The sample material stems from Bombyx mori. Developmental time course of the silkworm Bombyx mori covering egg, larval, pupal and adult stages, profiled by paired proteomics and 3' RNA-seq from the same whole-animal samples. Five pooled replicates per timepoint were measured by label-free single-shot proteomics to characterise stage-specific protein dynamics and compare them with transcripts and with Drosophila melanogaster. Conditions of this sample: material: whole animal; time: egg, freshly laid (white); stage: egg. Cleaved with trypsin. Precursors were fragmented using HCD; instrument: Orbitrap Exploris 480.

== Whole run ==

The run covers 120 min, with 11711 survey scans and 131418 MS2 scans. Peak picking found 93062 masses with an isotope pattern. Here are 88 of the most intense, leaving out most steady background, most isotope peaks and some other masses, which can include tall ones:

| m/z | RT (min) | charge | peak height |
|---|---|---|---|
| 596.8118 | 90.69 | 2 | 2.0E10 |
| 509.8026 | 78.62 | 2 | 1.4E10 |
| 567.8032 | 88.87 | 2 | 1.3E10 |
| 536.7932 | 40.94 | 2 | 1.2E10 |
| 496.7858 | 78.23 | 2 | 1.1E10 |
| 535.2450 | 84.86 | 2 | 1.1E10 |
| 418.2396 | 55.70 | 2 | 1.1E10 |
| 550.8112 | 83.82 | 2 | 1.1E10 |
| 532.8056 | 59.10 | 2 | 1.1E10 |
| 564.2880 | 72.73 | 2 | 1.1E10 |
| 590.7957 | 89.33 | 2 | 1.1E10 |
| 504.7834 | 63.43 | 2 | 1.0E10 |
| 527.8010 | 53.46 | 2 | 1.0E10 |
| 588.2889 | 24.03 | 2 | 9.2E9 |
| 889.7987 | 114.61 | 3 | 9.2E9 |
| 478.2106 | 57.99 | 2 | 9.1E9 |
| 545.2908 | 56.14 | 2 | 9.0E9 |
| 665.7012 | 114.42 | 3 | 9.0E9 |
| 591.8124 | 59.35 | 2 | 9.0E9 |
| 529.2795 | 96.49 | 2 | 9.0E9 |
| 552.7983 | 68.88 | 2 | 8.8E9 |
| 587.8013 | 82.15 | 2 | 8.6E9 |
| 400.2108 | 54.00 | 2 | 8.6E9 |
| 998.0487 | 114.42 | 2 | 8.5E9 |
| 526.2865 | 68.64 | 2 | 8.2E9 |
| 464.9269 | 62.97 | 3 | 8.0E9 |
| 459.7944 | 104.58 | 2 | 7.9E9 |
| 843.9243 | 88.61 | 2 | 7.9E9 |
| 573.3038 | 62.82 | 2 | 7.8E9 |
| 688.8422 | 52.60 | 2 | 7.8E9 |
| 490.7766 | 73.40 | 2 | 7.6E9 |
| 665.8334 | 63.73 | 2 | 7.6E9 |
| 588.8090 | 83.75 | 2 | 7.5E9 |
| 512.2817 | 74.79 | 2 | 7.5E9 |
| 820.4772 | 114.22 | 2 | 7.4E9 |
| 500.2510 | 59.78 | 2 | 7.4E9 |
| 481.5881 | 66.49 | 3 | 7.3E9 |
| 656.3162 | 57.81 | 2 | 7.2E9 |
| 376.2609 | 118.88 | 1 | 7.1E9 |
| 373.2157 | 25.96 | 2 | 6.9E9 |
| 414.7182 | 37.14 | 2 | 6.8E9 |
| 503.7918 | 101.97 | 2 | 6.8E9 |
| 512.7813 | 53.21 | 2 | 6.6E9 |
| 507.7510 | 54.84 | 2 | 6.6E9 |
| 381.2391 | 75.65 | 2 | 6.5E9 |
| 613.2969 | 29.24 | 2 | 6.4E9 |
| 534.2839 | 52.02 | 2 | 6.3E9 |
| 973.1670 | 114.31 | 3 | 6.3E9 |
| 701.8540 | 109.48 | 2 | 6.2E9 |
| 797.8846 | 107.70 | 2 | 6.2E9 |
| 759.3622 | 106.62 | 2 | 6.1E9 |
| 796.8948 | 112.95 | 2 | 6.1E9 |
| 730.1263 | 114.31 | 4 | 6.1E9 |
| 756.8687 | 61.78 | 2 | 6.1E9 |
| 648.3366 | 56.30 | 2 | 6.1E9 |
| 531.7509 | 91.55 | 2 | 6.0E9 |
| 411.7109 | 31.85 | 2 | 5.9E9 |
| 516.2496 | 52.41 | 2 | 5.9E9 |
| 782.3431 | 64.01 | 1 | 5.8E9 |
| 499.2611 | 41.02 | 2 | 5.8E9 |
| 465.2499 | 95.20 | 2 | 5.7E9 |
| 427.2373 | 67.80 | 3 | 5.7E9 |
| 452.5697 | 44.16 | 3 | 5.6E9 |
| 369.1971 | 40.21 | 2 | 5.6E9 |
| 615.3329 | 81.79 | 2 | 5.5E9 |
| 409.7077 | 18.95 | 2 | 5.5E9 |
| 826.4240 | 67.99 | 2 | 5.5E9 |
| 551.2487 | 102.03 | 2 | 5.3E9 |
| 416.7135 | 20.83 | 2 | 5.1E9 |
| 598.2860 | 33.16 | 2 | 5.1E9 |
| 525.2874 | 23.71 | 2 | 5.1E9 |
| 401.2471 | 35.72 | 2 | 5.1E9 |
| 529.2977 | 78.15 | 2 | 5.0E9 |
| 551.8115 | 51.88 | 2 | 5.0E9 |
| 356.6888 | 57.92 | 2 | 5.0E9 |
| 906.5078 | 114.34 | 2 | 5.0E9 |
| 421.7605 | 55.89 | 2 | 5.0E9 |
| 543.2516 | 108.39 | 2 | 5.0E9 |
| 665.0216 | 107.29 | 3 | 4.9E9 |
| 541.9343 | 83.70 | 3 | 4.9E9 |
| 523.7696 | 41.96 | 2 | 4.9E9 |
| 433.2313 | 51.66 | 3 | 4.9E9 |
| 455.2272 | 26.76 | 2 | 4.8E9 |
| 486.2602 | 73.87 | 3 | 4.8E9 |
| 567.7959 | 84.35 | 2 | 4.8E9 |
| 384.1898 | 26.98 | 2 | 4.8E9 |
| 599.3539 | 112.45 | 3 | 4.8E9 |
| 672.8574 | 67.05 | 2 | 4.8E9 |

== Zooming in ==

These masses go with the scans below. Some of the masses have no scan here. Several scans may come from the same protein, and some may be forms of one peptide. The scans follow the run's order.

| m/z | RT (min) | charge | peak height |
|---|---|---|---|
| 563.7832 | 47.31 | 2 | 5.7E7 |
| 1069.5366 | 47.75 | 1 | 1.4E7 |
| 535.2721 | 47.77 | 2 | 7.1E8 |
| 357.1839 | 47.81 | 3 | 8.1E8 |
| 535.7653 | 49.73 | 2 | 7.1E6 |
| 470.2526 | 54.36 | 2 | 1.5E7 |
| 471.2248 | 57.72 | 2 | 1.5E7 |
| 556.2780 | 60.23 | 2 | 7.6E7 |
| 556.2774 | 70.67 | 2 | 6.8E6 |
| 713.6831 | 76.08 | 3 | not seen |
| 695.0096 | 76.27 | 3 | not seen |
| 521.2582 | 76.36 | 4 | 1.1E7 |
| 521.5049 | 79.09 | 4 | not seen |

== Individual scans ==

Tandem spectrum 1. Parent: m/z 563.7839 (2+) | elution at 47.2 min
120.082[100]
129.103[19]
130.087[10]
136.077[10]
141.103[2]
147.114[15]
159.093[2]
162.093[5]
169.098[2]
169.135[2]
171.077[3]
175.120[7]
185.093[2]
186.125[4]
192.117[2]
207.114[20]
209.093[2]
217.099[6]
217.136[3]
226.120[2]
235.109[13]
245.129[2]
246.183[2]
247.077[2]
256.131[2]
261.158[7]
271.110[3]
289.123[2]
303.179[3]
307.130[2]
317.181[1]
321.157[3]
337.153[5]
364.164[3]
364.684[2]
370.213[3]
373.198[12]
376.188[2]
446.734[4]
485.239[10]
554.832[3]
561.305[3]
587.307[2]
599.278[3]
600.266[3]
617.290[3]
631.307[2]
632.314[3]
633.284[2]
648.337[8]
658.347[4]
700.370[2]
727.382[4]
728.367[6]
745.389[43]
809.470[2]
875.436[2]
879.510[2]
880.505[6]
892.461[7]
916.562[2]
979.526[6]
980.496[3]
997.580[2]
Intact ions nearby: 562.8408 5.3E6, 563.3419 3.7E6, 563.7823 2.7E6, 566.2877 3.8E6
Peptide matches:
#1 FSFPSK[+57.0215]DNK [moderate, 75%]
From: Vitellogenin (VG, Q27309), if the peptide is right
Explained peaks: immonium F at 120.082, y1-H2O at 129.103, y1-NH3 at 130.087, y1 at 147.114, PS internal at 185.093, a2 at 207.114, b2-H2O at 217.099, FP-CO internal at 217.136, b2 at 235.109, FP internal at 245.129, y2 at 261.158, y6-NH3^2 at 364.684, PSK[+57.0215] internal at 370.213, y6^2 at 373.198, y3 at 376.188, y7^2 at 446.734, PSK[+57.0215]D internal at 485.239, y4 at 561.305, y5-NH3 at 631.307, y5 at 648.337, y6-H2O at 727.382, y6-NH3 at 728.367, y6 at 745.389, y7-NH3 at 875.436, y7 at 892.461

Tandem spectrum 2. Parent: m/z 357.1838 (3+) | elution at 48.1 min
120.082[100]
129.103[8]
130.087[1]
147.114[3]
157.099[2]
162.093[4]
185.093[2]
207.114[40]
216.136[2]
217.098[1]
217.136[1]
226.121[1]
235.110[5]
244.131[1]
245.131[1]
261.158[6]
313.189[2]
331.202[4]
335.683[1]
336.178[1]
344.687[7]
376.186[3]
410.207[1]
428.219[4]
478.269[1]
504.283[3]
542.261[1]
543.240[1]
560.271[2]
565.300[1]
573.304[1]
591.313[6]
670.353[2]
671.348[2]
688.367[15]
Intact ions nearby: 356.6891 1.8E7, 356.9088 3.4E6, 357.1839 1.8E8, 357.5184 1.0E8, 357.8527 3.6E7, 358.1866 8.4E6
Peptide matches:
#1 FSFPSKDNK [very strong, 99%]
From: Vitellogenin (VG, Q27309)
Explained peaks: immonium F at 120.082, y1-H2O at 129.103, y1-NH3 at 130.087, y1 at 147.114, PS-CO internal at 157.099, PS internal at 185.093, a2 at 207.114, SK internal at 216.136, b2-H2O at 217.098, FP-CO internal at 217.136, b2 at 235.110, y2-NH3 at 244.131, FP internal at 245.131, y2 at 261.158, PSK internal at 313.189, y6-H2O^2 at 335.683, y6-NH3^2 at 336.178, y6^2 at 344.687, y3 at 376.186, PSKD internal at 428.219, y4 at 504.283, PSKDN internal at 542.261, y5-H2O at 573.304, y5 at 591.313, y6-H2O at 670.353, y6 at 688.367

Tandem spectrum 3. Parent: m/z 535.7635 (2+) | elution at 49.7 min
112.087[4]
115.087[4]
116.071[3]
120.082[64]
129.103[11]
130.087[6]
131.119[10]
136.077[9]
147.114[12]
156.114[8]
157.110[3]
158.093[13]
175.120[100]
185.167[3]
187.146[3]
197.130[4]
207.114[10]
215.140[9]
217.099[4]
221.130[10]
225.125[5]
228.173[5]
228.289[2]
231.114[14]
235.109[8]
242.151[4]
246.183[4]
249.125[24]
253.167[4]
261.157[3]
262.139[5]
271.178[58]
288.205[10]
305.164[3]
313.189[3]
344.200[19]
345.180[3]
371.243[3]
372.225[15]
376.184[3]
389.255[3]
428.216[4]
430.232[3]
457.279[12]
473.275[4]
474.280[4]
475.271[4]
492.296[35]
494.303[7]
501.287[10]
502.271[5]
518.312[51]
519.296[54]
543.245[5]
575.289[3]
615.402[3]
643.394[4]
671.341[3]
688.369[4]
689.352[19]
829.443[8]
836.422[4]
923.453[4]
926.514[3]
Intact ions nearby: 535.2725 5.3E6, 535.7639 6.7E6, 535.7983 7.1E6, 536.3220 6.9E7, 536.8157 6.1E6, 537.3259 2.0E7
Peptide matches: no peptide assigned

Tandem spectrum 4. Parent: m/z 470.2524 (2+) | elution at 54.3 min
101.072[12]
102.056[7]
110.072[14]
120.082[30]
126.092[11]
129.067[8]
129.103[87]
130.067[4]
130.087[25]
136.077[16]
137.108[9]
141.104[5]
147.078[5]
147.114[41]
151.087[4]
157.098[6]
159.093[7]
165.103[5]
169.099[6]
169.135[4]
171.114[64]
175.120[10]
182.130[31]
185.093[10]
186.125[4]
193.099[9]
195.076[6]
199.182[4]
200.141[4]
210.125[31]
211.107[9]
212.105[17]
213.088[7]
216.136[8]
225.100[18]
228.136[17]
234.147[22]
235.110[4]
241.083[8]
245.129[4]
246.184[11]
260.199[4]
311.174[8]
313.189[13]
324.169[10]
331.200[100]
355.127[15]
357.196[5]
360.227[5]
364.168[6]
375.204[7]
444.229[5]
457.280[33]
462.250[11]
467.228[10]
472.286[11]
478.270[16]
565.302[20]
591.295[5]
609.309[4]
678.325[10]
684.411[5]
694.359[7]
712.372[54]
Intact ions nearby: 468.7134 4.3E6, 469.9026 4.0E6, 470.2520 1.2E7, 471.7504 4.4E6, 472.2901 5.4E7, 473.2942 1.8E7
Peptide matches:
#1 [+42.0106]-GKFSFPSK [strong, 90%]
From: Vitellogenin (VG, Q27309)
Explained peaks: immonium F at 120.082, y1-H2O at 129.103, y1-NH3 at 130.087, y1 at 147.114, PS-CO internal at 157.098, PS internal at 185.093, a2 at 200.141, b2-H2O at 210.125, b2-NH3 at 211.107, y2-H2O at 216.136, b2 at 228.136, y2 at 234.147, FS internal at 235.110, FP internal at 245.129, y3-H2O at 313.189, y3 at 331.200, b3-H2O at 357.196, b3 at 375.204, b4-H2O at 444.229, y4 at 478.270, y5 at 565.302, b5-H2O at 591.295, b5 at 609.309, y6-H2O at 694.359, y6 at 712.372

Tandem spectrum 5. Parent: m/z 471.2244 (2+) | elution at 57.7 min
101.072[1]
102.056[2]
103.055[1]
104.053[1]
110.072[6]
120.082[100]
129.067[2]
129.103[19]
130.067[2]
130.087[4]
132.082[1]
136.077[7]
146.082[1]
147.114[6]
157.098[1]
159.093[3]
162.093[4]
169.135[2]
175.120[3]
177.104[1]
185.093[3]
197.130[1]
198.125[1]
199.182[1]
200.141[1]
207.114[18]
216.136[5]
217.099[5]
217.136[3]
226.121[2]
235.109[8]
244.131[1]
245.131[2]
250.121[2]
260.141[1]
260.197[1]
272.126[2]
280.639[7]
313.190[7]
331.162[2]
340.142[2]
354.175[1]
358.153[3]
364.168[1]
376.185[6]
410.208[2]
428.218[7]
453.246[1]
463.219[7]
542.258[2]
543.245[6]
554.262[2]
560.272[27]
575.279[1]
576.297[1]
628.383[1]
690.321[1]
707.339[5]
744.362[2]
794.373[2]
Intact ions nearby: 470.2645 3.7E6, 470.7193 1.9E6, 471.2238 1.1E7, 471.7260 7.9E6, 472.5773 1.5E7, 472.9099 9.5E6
Against scan 2, the neutral mass is about 128.10 Da lighter. Shared peaks include scan 2's b2. Moved by the same mass, divided by the ion's charge: that scan's y4 to 376.185 (y3 here), y5 to 463.219 (y4 here), y6 to 560.272 (y5 here), y6^2 to 280.639 (y5^2 here).
Peptide matches:
#1 FSFPSKDN [very strong, 99%]
From: Vitellogenin (VG, Q27309)
Explained peaks: immonium F at 120.082, PS-CO internal at 157.098, PS internal at 185.093, SK-H2O internal at 198.125, a2 at 207.114, SK internal at 216.136, b2-H2O at 217.099, FP-CO internal at 217.136, b2 at 235.109, KD internal at 244.131, FP internal at 245.131, y5-NH3^2 at 272.126, y5^2 at 280.639, PSK internal at 313.190, SKD internal at 331.162, y6^2 at 354.175, b3-H2O at 364.168, y3 at 376.185, PSKD internal at 428.218, y4 at 463.219, y5-H2O at 542.258, y5-NH3 at 543.245, y5 at 560.272, y6-NH3 at 690.321, y6 at 707.339, y7 at 794.373

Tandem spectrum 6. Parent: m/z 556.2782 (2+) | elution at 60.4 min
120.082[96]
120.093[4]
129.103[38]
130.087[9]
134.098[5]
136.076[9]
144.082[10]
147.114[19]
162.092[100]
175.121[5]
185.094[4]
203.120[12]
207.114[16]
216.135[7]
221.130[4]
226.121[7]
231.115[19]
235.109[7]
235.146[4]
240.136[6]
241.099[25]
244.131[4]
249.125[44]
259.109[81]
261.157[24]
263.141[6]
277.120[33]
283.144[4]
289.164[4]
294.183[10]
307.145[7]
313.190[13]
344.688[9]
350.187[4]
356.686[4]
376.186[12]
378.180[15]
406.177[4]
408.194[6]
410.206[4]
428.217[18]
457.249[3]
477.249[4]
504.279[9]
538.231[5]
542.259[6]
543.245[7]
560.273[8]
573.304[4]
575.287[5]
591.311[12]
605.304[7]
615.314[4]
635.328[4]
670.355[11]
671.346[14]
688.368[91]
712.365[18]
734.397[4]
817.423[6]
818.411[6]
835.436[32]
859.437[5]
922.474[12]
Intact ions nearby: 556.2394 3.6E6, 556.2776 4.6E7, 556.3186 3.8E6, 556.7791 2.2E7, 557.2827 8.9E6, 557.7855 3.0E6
Against scan 2, the neutral mass is about 42.01 Da heavier. The peaks in common include that scan's y1, y2, y3, y4, y5, y6 and y6^2. Shifted by that mass: scan 2's b2 to 277.120.
Peptide matches:
#1 [+42.0106]-FSFPSKDNK [strong, 90%]
From: Vitellogenin (VG, Q27309)
Explained peaks: immonium F at 120.082, y1-H2O at 129.103, y1-NH3 at 130.087, y1 at 147.114, a1 at 162.092, PS internal at 185.094, SF-CO internal at 207.114, SK internal at 216.135, SF internal at 235.109, y2-NH3 at 244.131, a2 at 249.125, b2-H2O at 259.109, y2 at 261.157, b2 at 277.120, PSK internal at 313.190, y6^2 at 344.688, y3 at 376.186, b3-H2O at 406.177, PSKD internal at 428.217, y4 at 504.279, PSKDN internal at 542.259, y5-H2O at 573.304, y5 at 591.311, y6-H2O at 670.355, y6-NH3 at 671.346, y6 at 688.368, y7-H2O at 817.423, y7-NH3 at 818.411, y7 at 835.436, y8 at 922.474

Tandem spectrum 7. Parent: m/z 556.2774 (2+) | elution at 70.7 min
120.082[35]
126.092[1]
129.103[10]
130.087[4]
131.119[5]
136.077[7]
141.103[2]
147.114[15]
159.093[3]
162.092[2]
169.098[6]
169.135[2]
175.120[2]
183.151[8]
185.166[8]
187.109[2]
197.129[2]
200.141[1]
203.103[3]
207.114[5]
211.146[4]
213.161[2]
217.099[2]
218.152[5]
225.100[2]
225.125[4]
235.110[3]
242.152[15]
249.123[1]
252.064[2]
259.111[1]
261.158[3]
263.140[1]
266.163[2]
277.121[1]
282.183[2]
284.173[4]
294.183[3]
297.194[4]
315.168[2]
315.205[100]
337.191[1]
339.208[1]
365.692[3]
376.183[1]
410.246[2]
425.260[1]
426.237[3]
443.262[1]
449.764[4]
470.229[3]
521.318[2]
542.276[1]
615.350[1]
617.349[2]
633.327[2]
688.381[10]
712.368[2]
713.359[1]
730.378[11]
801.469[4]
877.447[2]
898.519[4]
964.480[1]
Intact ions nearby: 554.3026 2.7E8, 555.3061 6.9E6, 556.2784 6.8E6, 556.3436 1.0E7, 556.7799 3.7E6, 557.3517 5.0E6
Same precursor as scan 6, but 10 min later. A modification may sit on another residue here, which would move the fragments between the two sites. Recurring here: scan 6's y1, y2 and y3.
Peptide matches:
#1 FSFPSK[+42.0106]DNK [strong, 90%]
From: Vitellogenin (VG, Q27309)
Explained peaks: immonium F at 120.082, immonium K(ac)-NH3 at 126.092, y1-H2O at 129.103, y1-NH3 at 130.087, y1 at 147.114, a2 at 207.114, b2-H2O at 217.099, b2 at 235.110, y2 at 261.158, y6^2 at 365.692, y3 at 376.183, PSK[+42.0106]D internal at 470.229, y5 at 633.327, y6-H2O at 712.368, y6 at 730.378, y7 at 877.447, y8 at 964.480

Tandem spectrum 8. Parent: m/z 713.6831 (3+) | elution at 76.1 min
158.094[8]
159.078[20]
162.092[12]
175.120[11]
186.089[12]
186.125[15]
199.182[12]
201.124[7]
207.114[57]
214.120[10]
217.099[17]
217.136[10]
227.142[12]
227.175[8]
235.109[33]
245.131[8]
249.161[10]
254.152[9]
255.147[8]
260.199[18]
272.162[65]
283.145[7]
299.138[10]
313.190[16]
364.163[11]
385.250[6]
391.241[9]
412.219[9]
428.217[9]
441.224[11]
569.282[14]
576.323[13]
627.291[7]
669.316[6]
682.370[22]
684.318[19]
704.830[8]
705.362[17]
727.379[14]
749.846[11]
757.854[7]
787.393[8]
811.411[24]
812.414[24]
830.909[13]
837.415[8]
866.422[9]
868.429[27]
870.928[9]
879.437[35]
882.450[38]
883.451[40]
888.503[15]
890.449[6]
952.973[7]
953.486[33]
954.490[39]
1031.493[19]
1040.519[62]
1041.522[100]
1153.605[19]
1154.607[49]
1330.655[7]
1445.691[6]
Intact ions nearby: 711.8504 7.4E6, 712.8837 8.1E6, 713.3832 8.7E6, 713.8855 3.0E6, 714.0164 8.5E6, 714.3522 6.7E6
Against scan 2, the neutral mass is about 1069.50 Da heavier. The peaks in common include scan 2's b2. Moved by the same mass, divided by the ion's charge: that scan's y2 to 1330.655 (y10 here), y3 to 1445.691 (y11 here), y6^2 to 879.437 (y14^2 here).
Peptide matches:
#1 FSFPSKDNK[+57.0215]YYEANMIK [moderate, 65%]
From: Vitellogenin (VG, Q27309), if the peptide is right
Explained peaks: a2 at 207.114, b2-H2O at 217.099, b2 at 235.109, y2 at 260.199, PSK internal at 313.190, y3 at 391.241, PSKD internal at 428.217, y5 at 576.323, y6 at 705.362, PSKDNK[+57.0215] internal at 727.379, y12^2 at 787.393, y13^2 at 830.909, y7 at 868.429, y14-NH3^2 at 870.928, y14^2 at 879.437, y15^2 at 952.973, y8 at 1031.493, y10 at 1330.655, y11 at 1445.691

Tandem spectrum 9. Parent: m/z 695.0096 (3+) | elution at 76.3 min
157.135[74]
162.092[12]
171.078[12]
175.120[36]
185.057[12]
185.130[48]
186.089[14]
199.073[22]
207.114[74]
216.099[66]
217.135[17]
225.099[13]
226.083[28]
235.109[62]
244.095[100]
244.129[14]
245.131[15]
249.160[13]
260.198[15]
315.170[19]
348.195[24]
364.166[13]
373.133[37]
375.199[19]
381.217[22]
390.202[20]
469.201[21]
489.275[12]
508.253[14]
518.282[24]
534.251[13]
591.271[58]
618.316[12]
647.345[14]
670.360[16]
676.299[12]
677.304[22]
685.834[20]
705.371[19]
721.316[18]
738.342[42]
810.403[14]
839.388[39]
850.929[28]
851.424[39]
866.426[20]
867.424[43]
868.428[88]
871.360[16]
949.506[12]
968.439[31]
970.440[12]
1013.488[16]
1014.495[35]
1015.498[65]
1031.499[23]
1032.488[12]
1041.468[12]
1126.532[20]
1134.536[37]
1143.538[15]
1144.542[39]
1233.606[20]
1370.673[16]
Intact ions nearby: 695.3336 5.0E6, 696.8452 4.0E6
Peptide matches:
#1 FSFPSKDNKYYEANMIK isolated at M+1 [strong, 90%]
From: Vitellogenin (VG, Q27309)
Explained peaks: a2 at 207.114, b2 at 235.109, y2 at 260.198, b3-H2O at 364.166, PSKDNK internal at 670.360, y11-H2O^2 at 685.834, y6 at 705.371, y14^2 at 850.929, y14^2+i at 851.424, y7 at 868.428, b16^2 at 968.439, y8-H2O at 1013.488, y8-H2O+i at 1014.495, y8 at 1031.499, y11-H2O at 1370.673

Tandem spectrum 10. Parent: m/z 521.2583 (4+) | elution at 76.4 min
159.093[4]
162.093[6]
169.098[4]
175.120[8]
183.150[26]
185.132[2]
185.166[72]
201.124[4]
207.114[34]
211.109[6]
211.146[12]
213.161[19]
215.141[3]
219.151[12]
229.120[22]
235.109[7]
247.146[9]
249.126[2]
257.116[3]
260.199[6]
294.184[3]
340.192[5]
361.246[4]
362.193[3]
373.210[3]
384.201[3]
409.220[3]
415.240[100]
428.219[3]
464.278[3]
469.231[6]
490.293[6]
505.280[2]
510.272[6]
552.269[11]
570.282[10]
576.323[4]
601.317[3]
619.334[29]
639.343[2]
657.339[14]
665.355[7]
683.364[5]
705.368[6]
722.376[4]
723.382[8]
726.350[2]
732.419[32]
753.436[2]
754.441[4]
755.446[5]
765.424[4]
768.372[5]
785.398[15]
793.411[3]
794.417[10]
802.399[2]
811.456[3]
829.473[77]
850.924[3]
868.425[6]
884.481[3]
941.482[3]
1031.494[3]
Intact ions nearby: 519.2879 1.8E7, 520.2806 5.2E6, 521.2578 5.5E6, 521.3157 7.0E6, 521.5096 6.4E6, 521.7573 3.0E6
Peptide matches:
#1 FSFPSKDNKYYEANMIK [strong, 90%]
From: Vitellogenin (VG, Q27309)
Explained peaks: a2 at 207.114, b2 at 235.109, y2 at 260.199, y4 at 505.280, y5 at 576.323, y6 at 705.368, y13^2 at 802.399, y14^2 at 850.924, y7 at 868.425, y8 at 1031.494
Likely interfering peptide: LVPLEETIK (2+, m/z 521.32): b2 at 213.161, y3 at 361.246, y4 at 490.293, y5 at 619.334, y6 at 732.419, y7 at 829.473

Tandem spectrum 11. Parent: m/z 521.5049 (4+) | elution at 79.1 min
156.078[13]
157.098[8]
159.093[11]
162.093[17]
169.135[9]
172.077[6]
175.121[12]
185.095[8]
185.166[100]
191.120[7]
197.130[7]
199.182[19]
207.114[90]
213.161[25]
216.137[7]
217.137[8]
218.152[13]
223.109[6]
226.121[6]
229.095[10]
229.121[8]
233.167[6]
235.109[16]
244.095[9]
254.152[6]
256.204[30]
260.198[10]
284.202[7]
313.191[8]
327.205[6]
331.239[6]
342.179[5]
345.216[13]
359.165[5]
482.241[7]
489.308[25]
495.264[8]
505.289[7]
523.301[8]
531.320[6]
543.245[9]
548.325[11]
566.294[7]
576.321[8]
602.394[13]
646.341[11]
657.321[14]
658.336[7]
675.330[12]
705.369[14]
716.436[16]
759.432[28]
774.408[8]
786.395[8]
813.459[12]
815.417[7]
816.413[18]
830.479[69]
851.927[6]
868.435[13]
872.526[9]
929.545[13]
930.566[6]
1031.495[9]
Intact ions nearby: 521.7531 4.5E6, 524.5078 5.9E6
Against scan 10, the neutral mass is about 0.99 Da heavier. Shared peaks include that scan's b2, y2, y4, y5, y6, y7 and y8.
Peptide matches:
#1 FSFPSKDN[+0.9840]KYYEANMIK [strong, 85%]
From: Vitellogenin (VG, Q27309)
Explained peaks: a2 at 207.114, b2 at 235.109, y2 at 260.198, y4 at 505.289, y5 at 576.321, y6 at 705.369, y7 at 868.435, y8 at 1031.495

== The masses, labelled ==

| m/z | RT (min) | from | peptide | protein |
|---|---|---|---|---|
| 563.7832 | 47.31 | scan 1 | FSFPSK[+57.0215]DNK (uncertain) | VG, if the peptide is right |
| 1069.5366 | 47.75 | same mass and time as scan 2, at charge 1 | FSFPSKDNK | VG |
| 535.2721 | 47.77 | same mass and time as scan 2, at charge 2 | FSFPSKDNK | VG |
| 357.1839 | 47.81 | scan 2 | FSFPSKDNK | VG |
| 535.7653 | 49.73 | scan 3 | unassigned | - |
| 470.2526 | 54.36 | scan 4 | [+42.0106]-GKFSFPSK | VG |
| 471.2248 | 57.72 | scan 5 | FSFPSKDN | VG |
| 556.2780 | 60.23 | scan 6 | [+42.0106]-FSFPSKDNK | VG |
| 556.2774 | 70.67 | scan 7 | FSFPSK[+42.0106]DNK | VG |
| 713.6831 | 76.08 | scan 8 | FSFPSKDNK[+57.0215]YYEANMIK (uncertain) | VG, if the peptide is right |
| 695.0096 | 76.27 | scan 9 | FSFPSKDNKYYEANMIK isolated at M+1 | VG |
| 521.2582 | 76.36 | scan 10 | FSFPSKDNKYYEANMIK | VG |
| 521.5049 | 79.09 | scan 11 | FSFPSKDN[+0.9840]KYYEANMIK | VG |

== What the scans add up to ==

- Scans 2, 4, 5, 6, 7, 9, 10 and 11: 4 peptides of Vitellogenin (VG, Q27309). These scans cover residues 961-979 of its 1782 residues. Scans 1 and 8 may belong here too.